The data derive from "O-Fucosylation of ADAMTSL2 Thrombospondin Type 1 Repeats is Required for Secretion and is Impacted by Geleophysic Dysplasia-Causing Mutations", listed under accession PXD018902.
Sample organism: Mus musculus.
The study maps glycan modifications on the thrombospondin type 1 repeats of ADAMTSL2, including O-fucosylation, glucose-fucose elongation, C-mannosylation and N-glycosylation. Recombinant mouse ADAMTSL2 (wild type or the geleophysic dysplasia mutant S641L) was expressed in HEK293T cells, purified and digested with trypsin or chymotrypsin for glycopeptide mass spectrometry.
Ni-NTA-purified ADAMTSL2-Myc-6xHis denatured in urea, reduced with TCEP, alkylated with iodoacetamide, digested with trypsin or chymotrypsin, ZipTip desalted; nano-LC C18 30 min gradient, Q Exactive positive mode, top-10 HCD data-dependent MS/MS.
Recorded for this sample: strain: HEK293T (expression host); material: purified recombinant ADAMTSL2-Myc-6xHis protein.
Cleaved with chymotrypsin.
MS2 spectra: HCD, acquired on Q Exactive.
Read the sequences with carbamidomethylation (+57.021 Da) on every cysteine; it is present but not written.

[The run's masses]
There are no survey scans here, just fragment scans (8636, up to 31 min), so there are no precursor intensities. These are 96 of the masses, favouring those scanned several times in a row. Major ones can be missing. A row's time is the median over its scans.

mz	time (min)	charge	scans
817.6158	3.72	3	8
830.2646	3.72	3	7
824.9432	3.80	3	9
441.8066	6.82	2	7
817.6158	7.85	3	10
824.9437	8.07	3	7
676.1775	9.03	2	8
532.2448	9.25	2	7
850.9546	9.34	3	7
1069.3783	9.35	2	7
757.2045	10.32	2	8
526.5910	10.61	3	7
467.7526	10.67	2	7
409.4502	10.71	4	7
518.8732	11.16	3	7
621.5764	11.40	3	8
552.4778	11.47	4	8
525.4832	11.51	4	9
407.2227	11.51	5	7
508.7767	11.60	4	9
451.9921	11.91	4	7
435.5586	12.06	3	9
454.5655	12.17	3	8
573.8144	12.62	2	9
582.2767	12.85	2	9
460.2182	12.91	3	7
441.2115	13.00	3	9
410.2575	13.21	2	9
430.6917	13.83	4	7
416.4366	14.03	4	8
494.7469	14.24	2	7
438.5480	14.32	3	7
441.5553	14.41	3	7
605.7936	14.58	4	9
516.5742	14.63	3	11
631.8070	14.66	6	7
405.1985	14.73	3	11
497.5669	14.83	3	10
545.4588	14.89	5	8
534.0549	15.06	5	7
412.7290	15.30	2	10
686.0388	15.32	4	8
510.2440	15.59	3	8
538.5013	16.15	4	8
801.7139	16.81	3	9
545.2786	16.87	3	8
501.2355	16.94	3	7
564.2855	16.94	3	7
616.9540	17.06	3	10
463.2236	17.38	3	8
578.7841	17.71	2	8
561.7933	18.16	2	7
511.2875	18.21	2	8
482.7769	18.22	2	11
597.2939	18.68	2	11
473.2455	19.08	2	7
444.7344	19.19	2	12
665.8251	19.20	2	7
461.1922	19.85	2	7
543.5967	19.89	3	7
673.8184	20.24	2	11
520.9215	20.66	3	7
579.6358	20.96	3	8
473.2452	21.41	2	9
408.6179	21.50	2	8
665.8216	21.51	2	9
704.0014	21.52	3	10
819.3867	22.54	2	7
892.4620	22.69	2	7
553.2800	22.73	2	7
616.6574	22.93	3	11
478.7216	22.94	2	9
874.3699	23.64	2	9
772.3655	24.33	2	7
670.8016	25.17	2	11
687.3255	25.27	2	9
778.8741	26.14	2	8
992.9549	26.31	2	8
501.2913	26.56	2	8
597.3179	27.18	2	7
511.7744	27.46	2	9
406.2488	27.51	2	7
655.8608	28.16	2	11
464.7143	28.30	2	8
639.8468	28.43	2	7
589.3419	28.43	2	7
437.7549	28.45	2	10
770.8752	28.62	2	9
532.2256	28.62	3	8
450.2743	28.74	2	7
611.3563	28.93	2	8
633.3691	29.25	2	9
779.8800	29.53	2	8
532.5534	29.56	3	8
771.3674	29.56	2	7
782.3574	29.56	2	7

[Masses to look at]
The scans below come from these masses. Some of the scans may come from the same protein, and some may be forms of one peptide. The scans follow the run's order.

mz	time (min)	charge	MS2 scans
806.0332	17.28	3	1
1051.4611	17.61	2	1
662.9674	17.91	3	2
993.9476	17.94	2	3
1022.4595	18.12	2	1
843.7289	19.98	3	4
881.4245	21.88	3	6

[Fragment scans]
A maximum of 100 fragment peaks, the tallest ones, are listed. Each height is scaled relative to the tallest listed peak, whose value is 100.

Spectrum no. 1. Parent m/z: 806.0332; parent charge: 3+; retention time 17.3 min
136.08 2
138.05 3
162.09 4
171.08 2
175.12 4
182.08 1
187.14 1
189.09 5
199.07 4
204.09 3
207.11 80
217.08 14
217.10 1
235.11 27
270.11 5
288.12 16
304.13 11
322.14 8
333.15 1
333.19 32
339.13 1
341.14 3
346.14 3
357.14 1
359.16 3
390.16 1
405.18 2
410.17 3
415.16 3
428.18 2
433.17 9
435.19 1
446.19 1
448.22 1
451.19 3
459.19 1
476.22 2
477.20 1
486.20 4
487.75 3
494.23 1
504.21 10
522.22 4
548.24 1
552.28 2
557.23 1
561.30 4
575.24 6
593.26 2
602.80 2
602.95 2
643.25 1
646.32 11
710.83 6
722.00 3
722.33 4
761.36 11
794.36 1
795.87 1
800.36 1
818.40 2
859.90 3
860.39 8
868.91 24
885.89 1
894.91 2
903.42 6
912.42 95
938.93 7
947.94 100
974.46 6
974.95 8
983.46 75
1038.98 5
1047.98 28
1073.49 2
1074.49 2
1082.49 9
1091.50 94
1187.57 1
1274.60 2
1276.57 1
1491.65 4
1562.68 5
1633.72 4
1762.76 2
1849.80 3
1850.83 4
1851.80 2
Proposed peptide: SFSEAASQSTESTERQELDSAR
Posterior probability: 99%
Alternative assignments: none
Source protein: ADAMTS-like protein 2 (Adamtsl2, Q7TSK7)
Peak assignments: 171.08 = int. ST-H2O | 175.12 = y1 | 189.09 = int. ST | 199.07 = int. SE-H2O | 207.11 = a2 | 217.08 = int. SE | 217.10 = b2-H2O | 235.11 = b2 | 270.11 = int. SEA-H2O | 288.12 = int. SEA | 304.13 = b3-H2O | 322.14 = b3 | 333.19 = y3 | 359.16 = int. SEAA | 433.17 = b4-H2O | 435.19 = int. FSEA | 448.22 = y4 | 451.19 = b4 | 487.75 = y8 2+ | 494.23 = a5 | 504.21 = b5-H2O | 522.22 = b5 | 552.28 = y9 2+ | 561.30 = y5 | 575.24 = b6-H2O | 593.26 = b6 | 602.80 = y10 2+ | 646.32 = y11 2+ | 710.83 = y12 2+ | 761.36 = y13 2+ | 795.87 = y14-H2O 2+ | 800.36 = p-NH3 3+ | 818.40 = y7 | 859.90 = y15-H2O 2+ | 860.39 = y15-NH3 2+ | 868.91 = y15 2+ | 903.42 = y16-H2O 2+ | 912.42 = y16 2+ | 938.93 = y17-H2O 2+ | 947.94 = y17 2+ | 974.46 = y18-H2O 2+ | 974.95 = y18-NH3 2+ | 983.46 = y18 2+ | 1038.98 = y19-H2O 2+ | 1047.98 = y19 2+ | 1082.49 = y20-H2O 2+ | 1091.50 = y20 2+ | 1187.57 = y10-NH3 | 1274.60 = y11-NH3

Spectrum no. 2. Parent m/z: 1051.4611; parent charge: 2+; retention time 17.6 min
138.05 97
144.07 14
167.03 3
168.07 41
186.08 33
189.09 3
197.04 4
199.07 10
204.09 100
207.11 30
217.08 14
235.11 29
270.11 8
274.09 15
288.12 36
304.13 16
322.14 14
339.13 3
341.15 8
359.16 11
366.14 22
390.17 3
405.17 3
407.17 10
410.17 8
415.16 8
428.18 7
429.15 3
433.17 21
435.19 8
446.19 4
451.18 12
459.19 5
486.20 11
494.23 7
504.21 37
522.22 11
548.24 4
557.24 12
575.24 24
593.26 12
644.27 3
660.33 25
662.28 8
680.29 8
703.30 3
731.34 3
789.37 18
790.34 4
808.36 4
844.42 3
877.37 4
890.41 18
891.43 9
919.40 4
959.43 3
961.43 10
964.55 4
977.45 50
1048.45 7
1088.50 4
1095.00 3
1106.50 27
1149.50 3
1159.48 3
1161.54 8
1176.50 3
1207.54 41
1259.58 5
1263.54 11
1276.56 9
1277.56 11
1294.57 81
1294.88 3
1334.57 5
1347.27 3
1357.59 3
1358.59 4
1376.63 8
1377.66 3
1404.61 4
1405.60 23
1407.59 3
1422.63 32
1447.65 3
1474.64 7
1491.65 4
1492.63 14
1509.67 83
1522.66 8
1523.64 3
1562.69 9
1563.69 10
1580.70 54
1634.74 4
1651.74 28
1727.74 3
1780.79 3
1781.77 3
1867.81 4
Compared with scan 1, the neutral mass is about 314.17 Da lighter. Recurring here: that scan's b2, b3, b4, b5 and b6.
Proposed peptide: SFSEAASQSTESTERQELD
Posterior probability: 98%
Alternative assignments: none
Source protein: ADAMTS-like protein 2 (Adamtsl2, Q7TSK7)
Peak assignments: 189.09 = int. ST | 199.07 = int. SE-H2O | 207.11 = a2 | 217.08 = int. SE | 235.11 = b2 | 270.11 = int. SEA-H2O | 288.12 = int. SEA | 304.13 = b3-H2O | 322.14 = b3 | 359.16 = int. SEAA | 433.17 = b4-H2O | 435.19 = int. FSEA | 446.19 = int. QSTE | 451.18 = b4 | 494.23 = a5 | 504.21 = b5-H2O | 522.22 = b5 | 575.24 = b6-H2O | 593.26 = b6 | 660.33 = y5 | 662.28 = b7-H2O | 680.29 = b7 | 703.30 = y12-NH3 2+ | 789.37 = y6 | 790.34 = b8-H2O | 877.37 = b9-H2O | 890.41 = y7 | 919.40 = b17-H2O 2+ | 959.43 = y8-H2O | 977.45 = y8 | 1088.50 = y9-H2O | 1106.50 = y9 | 1207.54 = y10 | 1276.56 = y11-H2O | 1277.56 = y11-NH3 | 1294.57 = y11 | 1404.61 = y12-H2O | 1405.60 = y12-NH3 | 1422.63 = y12 | 1491.65 = y13-H2O | 1492.63 = y13-NH3 | 1509.67 = y13 | 1562.69 = y14-H2O | 1563.69 = y14-NH3 | 1580.70 = y14 | 1634.74 = y15-NH3 | 1651.74 = y15 | 1780.79 = y16 | 1867.81 = y17

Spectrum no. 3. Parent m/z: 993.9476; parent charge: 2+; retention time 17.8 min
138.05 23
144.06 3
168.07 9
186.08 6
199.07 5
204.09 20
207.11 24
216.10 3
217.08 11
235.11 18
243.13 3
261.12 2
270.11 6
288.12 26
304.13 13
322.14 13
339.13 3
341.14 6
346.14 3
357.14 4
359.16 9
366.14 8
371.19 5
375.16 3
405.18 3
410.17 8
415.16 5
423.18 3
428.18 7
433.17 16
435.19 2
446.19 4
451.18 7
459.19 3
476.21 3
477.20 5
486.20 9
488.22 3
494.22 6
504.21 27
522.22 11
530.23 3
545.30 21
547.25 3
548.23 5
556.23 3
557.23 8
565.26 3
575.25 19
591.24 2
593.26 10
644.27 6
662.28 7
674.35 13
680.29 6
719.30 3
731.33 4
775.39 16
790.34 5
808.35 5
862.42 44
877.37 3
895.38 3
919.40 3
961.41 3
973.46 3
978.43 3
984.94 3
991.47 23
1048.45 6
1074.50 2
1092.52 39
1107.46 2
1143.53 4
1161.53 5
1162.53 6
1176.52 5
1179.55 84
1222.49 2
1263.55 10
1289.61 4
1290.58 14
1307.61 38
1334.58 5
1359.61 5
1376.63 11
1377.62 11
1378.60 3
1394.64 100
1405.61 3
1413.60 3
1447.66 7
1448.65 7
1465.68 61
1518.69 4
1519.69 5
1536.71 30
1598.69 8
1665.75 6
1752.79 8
Relative to scan 2, the neutral mass is about 115.03 Da lighter. Recurring here: scan 2's b2, b3, b4, b5, b6 and b7. Moved by the same mass: that scan's y5 to 545.30 (y4 here), y6 to 674.35 (y5 here), y7 to 775.39 (y6 here), y8 to 862.42 (y7 here), y9 to 991.47 (y8 here).
Proposed peptide: SFSEAASQSTESTERQEL
Posterior probability: 99%
Alternative assignments: none
Source protein: ADAMTS-like protein 2 (Adamtsl2, Q7TSK7)
Peak assignments: 199.07 = int. SE-H2O | 207.11 = a2 | 216.10 = int. SQ | 217.08 = int. SE | 235.11 = b2 | 243.13 = y2-H2O | 270.11 = int. SEA-H2O | 288.12 = int. SEA | 304.13 = b3-H2O | 322.14 = b3 | 359.16 = int. SEAA | 371.19 = y3-H2O | 423.18 = a4 | 433.17 = b4-H2O | 435.19 = int. FSEA | 446.19 = int. QSTE | 451.18 = b4 | 494.22 = a5 | 504.21 = b5-H2O | 522.22 = b5 | 545.30 = y4 | 565.26 = a6 | 575.25 = b6-H2O | 593.26 = b6 | 662.28 = b7-H2O | 674.35 = y5 | 680.29 = b7 | 775.39 = y6 | 790.34 = b8-H2O | 808.35 = b8 | 862.42 = y7 | 877.37 = b9-H2O | 895.38 = b9 | 973.46 = y8-H2O | 984.94 = p-H2O 2+ | 991.47 = y8 | 1074.50 = y9-H2O | 1092.52 = y9 | 1107.46 = b11-H2O | 1161.53 = y10-H2O | 1162.53 = y10-NH3 | 1179.55 = y10 | 1290.58 = y11-NH3 | 1307.61 = y11 | 1376.63 = y12-H2O | 1377.62 = y12-NH3 | 1394.64 = y12 | 1447.66 = y13-H2O | 1448.65 = y13-NH3 | 1465.68 = y13 | 1518.69 = y14-H2O | 1519.69 = y14-NH3 | 1536.71 = y14 | 1598.69 = b15 | 1665.75 = y15 | 1752.79 = y16

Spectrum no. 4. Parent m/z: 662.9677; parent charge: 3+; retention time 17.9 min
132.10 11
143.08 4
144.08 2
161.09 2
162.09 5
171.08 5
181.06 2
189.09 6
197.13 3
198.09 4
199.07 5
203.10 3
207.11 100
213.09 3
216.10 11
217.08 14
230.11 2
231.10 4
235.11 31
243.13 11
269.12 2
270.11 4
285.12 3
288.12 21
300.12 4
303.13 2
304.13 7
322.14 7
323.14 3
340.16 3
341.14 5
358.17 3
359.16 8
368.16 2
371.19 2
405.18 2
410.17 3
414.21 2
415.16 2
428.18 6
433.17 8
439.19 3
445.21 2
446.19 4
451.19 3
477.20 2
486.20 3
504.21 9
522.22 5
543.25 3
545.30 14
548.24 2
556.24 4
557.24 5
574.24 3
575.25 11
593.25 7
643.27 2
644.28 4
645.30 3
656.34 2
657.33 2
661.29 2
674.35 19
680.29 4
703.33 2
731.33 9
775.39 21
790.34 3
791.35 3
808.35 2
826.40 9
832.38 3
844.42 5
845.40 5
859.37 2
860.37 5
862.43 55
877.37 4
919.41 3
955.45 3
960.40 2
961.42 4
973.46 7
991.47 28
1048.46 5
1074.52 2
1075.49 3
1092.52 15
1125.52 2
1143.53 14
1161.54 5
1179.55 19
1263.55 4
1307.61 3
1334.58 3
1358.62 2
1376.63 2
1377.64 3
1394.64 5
The same neutral mass as scan 3, in a different charge state and at about the same time. Shared peaks include scan 3's y5, y6, y7, y8, y9, y10, y11 and y12.
Proposed peptide: SFSEAASQSTESTERQEL
Posterior probability: 99%
Alternative assignments: none
Source protein: ADAMTS-like protein 2 (Adamtsl2, Q7TSK7)
Peak assignments: 132.10 = y1 | 143.08 = int. AA | 161.09 = int. ST-CO | 171.08 = int. ST-H2O | 189.09 = int. ST | 198.09 = int. SQ-H2O | 199.07 = int. SE-H2O | 203.10 = int. TE-CO | 207.11 = a2 | 213.09 = int. TE-H2O | 216.10 = int. SQ | 217.08 = int. SE | 230.11 = int. AAS | 231.10 = int. TE | 235.11 = b2 | 243.13 = y2-H2O | 270.11 = int. SEA-H2O | 285.12 = int. SQS-H2O | 288.12 = int. SEA | 303.13 = int. SQS | 304.13 = b3-H2O | 322.14 = b3 | 358.17 = int. AASQ | 359.16 = int. SEAA | 371.19 = y3-H2O | 414.21 = int. ERQ | 433.17 = b4-H2O | 446.19 = int. QSTE | 451.19 = b4 | 504.21 = b5-H2O | 522.22 = b5 | 543.25 = int. ERQE | 545.30 = y4 | 575.25 = b6-H2O | 593.25 = b6 | 645.30 = y11-H2O 2+ | 656.34 = y5-H2O | 657.33 = y5-NH3 | 674.35 = y5 | 680.29 = b7 | 775.39 = y6 | 790.34 = b8-H2O | 844.42 = y7-H2O | 845.40 = y7-NH3 | 862.43 = y7 | 877.37 = b9-H2O | 973.46 = y8-H2O | 991.47 = y8 | 1075.49 = y9-NH3 | 1092.52 = y9 | 1161.54 = y10-H2O | 1179.55 = y10 | 1307.61 = y11 | 1376.63 = y12-H2O | 1377.64 = y12-H2O M+1 | 1394.64 = y12

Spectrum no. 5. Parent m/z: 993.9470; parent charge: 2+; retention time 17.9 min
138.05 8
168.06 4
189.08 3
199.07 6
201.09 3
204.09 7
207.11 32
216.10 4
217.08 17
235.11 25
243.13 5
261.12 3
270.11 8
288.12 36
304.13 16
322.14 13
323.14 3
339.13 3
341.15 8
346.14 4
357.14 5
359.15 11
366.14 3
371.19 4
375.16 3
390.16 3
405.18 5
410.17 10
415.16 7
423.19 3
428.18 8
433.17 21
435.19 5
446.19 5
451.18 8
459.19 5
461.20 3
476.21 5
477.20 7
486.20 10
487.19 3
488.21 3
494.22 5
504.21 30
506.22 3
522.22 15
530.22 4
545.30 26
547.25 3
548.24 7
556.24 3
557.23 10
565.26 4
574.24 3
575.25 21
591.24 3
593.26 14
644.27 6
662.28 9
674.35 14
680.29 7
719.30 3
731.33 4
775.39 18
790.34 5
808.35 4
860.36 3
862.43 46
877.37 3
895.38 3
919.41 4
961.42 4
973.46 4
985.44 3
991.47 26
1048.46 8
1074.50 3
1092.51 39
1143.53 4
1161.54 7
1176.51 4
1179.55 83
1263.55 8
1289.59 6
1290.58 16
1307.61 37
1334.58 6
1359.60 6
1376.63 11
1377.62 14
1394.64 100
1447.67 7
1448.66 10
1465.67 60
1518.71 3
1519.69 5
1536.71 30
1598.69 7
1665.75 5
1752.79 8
Same precursor as scan 3 and at about the same time. The peaks in common include that scan's y9, y10, y11, y12, y13, y14, y15 and y16.
Proposed peptide: SFSEAASQSTESTERQEL
Posterior probability: 99%
Alternative assignments: none
Source protein: ADAMTS-like protein 2 (Adamtsl2, Q7TSK7)
Peak assignments: 199.07 = int. SE-H2O | 201.09 = int. EA | 207.11 = a2 | 216.10 = int. SQ | 217.08 = int. SE | 235.11 = b2 | 243.13 = y2-H2O | 270.11 = int. SEA-H2O | 288.12 = int. SEA | 304.13 = b3-H2O | 322.14 = b3 | 359.15 = int. SEAA | 371.19 = y3-H2O | 423.19 = a4 | 433.17 = b4-H2O | 435.19 = int. FSEA | 446.19 = int. QSTE | 451.18 = b4 | 494.22 = a5 | 504.21 = b5-H2O | 522.22 = b5 | 545.30 = y4 | 565.26 = a6 | 575.25 = b6-H2O | 593.26 = b6 | 662.28 = b7-H2O | 674.35 = y5 | 680.29 = b7 | 775.39 = y6 | 790.34 = b8-H2O | 808.35 = b8 | 862.43 = y7 | 877.37 = b9-H2O | 895.38 = b9 | 973.46 = y8-H2O | 985.44 = p-NH3 2+ | 991.47 = y8 | 1074.50 = y9-H2O | 1092.51 = y9 | 1161.54 = y10-H2O | 1179.55 = y10 | 1289.59 = y11-H2O | 1290.58 = y11-NH3 | 1307.61 = y11 | 1376.63 = y12-H2O | 1377.62 = y12-NH3 | 1394.64 = y12 | 1447.67 = y13-H2O | 1448.66 = y13-NH3 | 1465.67 = y13 | 1518.71 = y14-H2O | 1519.69 = y14-NH3 | 1536.71 = y14 | 1598.69 = b15 | 1665.75 = y15 | 1752.79 = y16

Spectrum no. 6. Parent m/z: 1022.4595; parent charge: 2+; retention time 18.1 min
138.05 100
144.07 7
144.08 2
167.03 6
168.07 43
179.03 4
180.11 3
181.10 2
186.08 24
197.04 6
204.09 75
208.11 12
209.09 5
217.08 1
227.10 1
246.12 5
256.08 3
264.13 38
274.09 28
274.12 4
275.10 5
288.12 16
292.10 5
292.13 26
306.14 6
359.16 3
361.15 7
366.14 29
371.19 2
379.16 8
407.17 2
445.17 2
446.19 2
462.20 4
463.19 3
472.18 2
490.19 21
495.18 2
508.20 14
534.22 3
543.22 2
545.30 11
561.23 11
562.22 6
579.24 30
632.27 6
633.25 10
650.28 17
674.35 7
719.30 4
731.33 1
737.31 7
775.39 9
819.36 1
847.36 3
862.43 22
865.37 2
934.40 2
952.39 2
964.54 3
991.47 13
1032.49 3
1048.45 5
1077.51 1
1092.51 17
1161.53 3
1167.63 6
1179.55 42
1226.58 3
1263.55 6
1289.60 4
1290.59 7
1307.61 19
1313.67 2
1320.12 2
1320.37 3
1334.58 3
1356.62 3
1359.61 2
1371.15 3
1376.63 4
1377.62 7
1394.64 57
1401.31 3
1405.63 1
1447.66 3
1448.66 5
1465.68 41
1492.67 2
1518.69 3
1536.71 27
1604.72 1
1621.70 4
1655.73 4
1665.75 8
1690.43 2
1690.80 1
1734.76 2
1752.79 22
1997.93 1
Proposed peptide: unassigned

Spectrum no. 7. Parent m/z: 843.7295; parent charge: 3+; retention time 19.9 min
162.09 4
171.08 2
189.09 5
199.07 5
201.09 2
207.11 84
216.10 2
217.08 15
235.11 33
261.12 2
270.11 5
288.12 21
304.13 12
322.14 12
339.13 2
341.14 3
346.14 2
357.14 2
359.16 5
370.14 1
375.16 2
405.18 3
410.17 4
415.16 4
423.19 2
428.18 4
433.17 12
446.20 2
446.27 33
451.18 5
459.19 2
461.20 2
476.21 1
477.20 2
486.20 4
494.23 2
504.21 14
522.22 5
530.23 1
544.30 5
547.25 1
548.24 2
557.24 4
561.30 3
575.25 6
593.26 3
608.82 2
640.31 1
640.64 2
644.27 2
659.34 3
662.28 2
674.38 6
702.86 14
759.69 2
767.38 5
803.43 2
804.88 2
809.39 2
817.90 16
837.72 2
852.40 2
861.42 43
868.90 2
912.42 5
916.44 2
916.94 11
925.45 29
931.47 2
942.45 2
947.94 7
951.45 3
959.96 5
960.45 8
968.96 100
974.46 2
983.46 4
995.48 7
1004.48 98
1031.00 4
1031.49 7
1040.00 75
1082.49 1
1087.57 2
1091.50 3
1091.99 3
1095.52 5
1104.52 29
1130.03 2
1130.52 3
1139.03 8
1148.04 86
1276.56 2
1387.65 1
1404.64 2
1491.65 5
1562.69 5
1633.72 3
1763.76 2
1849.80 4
Compared with scan 1, the neutral mass is about 113.09 Da heavier. The peaks in common include that scan's b2, b3, b4, b5 and b6. Shifted by that mass, divided by the ion's charge: that scan's y3 to 446.27 (y4 here), y4 to 561.30 (y5 here), y5 to 674.38 (y6 here), y8 2+ to 544.30 (y9 2+ here), y9 2+ to 608.82 (y10 2+ here).
Proposed peptide: SFSEAASQSTESTERQELDSARL
Posterior probability: 99%
Alternative assignments: none
Source protein: ADAMTS-like protein 2 (Adamtsl2, Q7TSK7)
Peak assignments: 171.08 = int. ST-H2O | 189.09 = int. ST | 199.07 = int. SE-H2O | 201.09 = int. EA | 207.11 = a2 | 216.10 = int. SQ | 217.08 = int. SE | 235.11 = b2 | 270.11 = int. SEA-H2O | 288.12 = int. SEA | 304.13 = b3-H2O | 322.14 = b3 | 359.16 = int. SEAA | 423.19 = a4 | 433.17 = b4-H2O | 446.27 = y4 | 451.18 = b4 | 494.23 = a5 | 504.21 = b5-H2O | 522.22 = b5 | 544.30 = y9 2+ | 561.30 = y5 | 575.25 = b6-H2O | 593.26 = b6 | 608.82 = y10 2+ | 659.34 = y11 2+ | 662.28 = b7-H2O | 674.38 = y6 | 702.86 = y12 2+ | 767.38 = y13 2+ | 803.43 = y7 | 809.39 = y14-NH3 2+ | 817.90 = y14 2+ | 837.72 = p-H2O 3+ | 852.40 = y15-H2O 2+ | 861.42 = y15 2+ | 916.44 = y16-H2O 2+ | 916.94 = y16-NH3 2+ | 925.45 = y16 2+ | 959.96 = y17-H2O 2+ | 960.45 = y17-NH3 2+ | 968.96 = y17 2+ | 995.48 = y18-H2O 2+ | 1004.48 = y18 2+ | 1031.00 = y19-H2O 2+ | 1031.49 = y19-NH3 2+ | 1040.00 = y19 2+ | 1095.52 = y20-H2O 2+ | 1104.52 = y20 2+ | 1139.03 = y21-H2O 2+ | 1148.04 = y21 2+

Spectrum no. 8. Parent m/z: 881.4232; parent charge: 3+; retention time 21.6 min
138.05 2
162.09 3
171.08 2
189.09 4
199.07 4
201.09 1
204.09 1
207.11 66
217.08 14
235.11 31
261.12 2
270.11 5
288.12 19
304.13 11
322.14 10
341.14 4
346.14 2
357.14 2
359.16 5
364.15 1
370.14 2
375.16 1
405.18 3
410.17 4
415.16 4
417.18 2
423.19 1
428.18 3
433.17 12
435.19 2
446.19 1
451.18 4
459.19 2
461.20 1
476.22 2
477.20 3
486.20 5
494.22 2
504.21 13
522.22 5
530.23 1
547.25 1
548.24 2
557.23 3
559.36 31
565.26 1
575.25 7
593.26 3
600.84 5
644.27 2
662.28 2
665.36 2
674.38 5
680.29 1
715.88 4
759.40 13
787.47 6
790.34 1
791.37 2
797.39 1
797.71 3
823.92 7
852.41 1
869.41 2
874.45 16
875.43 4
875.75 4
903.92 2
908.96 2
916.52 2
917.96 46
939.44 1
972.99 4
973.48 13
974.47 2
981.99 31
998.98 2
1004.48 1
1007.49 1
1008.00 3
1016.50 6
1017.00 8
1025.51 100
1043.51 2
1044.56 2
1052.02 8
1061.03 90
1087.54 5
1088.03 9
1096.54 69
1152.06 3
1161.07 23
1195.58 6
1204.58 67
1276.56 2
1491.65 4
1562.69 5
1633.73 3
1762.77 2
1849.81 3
Against scan 7, the neutral mass is about 113.08 Da heavier. The peaks in common include scan 7's b2, b3, b4, b5 and b6. Moved by the same mass, divided by the ion's charge: that scan's y4 to 559.36 (y5 here), y5 to 674.38 (y6 here), y6 to 787.47 (y7 here), y7 to 916.52 (y8 here), y9 2+ to 600.84 (y10 2+ here).
Proposed peptide: SFSEAASQSTESTERQELDSARLL
Posterior probability: 99%
Alternative assignments: none
Source protein: ADAMTS-like protein 2 (Adamtsl2, Q7TSK7)
Peak assignments: 171.08 = int. ST-H2O | 189.09 = int. ST | 199.07 = int. SE-H2O | 201.09 = int. EA | 207.11 = a2 | 217.08 = int. SE | 235.11 = b2 | 270.11 = int. SEA-H2O | 288.12 = int. SEA | 304.13 = b3-H2O | 322.14 = b3 | 346.14 = int. FSE-H2O | 359.16 = int. SEAA | 364.15 = int. FSE | 423.19 = a4 | 433.17 = b4-H2O | 435.19 = int. FSEA | 446.19 = int. QSTE | 451.18 = b4 | 494.22 = a5 | 504.21 = b5-H2O | 522.22 = b5 | 559.36 = y5 | 565.26 = a6 | 575.25 = b6-H2O | 593.26 = b6 | 600.84 = y10 2+ | 662.28 = b7-H2O | 665.36 = y11 2+ | 674.38 = y6 | 680.29 = b7 | 715.88 = y12 2+ | 759.40 = y13 2+ | 787.47 = y7 | 790.34 = b8-H2O | 823.92 = y14 2+ | 852.41 = y23 3+ | 874.45 = y15 2+ | 875.75 = p-NH3 3+ | 908.96 = y16-H2O 2+ | 916.52 = y8 | 917.96 = y16 2+ | 972.99 = y17-H2O 2+ | 973.48 = y17-NH3 2+ | 981.99 = y17 2+ | 1016.50 = y18-H2O 2+ | 1017.00 = y18-NH3 2+ | 1025.51 = y18 2+ | 1044.56 = y9 | 1052.02 = y19-H2O 2+ | 1061.03 = y19 2+ | 1087.54 = y20-H2O 2+ | 1088.03 = y20-NH3 2+ | 1096.54 = y20 2+ | 1152.06 = y21-H2O 2+ | 1161.07 = y21 2+ | 1195.58 = y22-H2O 2+ | 1204.58 = y22 2+

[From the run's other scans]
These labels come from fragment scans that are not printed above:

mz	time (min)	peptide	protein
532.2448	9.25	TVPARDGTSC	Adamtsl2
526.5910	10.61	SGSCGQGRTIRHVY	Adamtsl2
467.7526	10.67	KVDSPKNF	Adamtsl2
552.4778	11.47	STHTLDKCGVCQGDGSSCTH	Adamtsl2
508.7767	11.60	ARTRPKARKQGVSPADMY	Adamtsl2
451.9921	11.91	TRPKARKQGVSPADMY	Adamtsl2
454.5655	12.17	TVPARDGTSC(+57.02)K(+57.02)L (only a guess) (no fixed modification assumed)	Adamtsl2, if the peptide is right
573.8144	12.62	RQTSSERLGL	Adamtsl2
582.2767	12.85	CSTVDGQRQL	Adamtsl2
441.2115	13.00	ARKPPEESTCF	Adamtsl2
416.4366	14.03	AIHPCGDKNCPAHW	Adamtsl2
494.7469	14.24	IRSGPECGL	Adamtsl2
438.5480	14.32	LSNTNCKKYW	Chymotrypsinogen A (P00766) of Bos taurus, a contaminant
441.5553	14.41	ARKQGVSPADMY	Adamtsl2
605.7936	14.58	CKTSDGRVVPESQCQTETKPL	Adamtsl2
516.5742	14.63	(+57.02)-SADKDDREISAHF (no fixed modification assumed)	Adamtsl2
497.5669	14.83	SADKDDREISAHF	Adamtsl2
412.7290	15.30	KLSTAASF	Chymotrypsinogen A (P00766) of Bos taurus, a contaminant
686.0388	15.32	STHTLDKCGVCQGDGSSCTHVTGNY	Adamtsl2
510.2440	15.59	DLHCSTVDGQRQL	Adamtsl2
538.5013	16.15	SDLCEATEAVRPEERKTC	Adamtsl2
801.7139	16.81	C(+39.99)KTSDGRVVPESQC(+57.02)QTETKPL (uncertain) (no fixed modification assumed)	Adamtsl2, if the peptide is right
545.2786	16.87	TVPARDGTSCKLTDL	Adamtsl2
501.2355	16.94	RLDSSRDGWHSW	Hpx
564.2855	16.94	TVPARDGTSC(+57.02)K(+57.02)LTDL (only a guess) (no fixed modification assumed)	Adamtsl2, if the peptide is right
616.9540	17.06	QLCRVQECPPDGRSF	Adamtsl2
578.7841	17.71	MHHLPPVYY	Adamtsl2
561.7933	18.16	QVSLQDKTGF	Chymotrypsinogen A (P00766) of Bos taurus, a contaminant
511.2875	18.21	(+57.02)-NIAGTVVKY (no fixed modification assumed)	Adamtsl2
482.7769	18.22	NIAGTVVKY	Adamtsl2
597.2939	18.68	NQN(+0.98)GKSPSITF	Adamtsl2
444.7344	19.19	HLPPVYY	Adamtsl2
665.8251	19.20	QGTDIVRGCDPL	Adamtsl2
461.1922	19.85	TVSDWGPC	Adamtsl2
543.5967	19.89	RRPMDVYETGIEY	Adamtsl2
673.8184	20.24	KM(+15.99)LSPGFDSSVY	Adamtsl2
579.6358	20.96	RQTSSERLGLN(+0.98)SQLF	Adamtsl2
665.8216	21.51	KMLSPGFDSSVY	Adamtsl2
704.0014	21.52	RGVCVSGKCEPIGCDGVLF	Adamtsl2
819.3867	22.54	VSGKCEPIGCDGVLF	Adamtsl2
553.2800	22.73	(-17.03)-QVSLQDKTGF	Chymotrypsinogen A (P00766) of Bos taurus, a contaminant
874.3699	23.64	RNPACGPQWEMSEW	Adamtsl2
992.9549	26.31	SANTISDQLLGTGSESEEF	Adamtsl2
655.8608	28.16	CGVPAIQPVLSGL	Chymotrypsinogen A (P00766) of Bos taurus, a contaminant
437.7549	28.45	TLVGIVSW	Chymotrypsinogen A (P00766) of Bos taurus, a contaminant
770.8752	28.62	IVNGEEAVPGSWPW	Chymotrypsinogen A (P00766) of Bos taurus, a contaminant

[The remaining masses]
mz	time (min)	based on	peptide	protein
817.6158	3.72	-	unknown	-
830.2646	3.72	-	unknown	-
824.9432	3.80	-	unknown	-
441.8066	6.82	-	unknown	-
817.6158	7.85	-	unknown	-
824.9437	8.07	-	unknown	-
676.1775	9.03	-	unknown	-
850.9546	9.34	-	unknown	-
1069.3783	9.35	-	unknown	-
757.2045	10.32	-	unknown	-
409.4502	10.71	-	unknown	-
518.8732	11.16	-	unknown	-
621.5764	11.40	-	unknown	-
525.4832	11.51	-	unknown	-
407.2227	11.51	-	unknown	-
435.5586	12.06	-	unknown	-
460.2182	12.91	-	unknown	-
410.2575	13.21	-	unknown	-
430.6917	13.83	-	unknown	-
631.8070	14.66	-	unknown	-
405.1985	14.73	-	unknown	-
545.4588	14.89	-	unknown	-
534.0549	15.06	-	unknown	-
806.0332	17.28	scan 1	SFSEAASQSTESTERQELDSAR	Adamtsl2
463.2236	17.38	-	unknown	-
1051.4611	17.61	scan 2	SFSEAASQSTESTERQELD	Adamtsl2
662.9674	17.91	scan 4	SFSEAASQSTESTERQEL	Adamtsl2
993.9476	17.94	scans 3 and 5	SFSEAASQSTESTERQEL	Adamtsl2
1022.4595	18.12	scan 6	unknown	-
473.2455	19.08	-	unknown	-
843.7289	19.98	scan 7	SFSEAASQSTESTERQELDSARL	Adamtsl2
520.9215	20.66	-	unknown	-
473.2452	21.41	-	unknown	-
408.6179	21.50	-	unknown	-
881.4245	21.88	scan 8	SFSEAASQSTESTERQELDSARLL	Adamtsl2
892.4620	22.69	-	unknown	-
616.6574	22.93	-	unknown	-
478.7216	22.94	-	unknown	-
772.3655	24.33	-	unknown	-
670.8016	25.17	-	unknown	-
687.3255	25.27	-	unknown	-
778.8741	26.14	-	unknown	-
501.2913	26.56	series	probably an ethoxylated polymer, in a series 44.026 Da apart in neutral mass	-
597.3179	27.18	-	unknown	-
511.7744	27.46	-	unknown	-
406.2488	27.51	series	probably an ethoxylated polymer, in a series 44.026 Da apart in neutral mass	-
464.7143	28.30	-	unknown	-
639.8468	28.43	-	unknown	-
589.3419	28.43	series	probably an ethoxylated polymer, in a series 44.026 Da apart in neutral mass	-
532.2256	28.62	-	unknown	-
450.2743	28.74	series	probably an ethoxylated polymer, in a series 44.026 Da apart in neutral mass	-
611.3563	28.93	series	probably an ethoxylated polymer, in a series 44.026 Da apart in neutral mass	-
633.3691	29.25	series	probably an ethoxylated polymer, in a series 44.026 Da apart in neutral mass	-
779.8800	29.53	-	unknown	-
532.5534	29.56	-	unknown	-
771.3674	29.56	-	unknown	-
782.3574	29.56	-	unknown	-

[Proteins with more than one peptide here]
- Scans 1, 2, 3, 4, 5, 7 and 8: 5 peptides of ADAMTS-like protein 2 (Adamtsl2, Q7TSK7). These scans cover residues 345-368 of its 957 residues.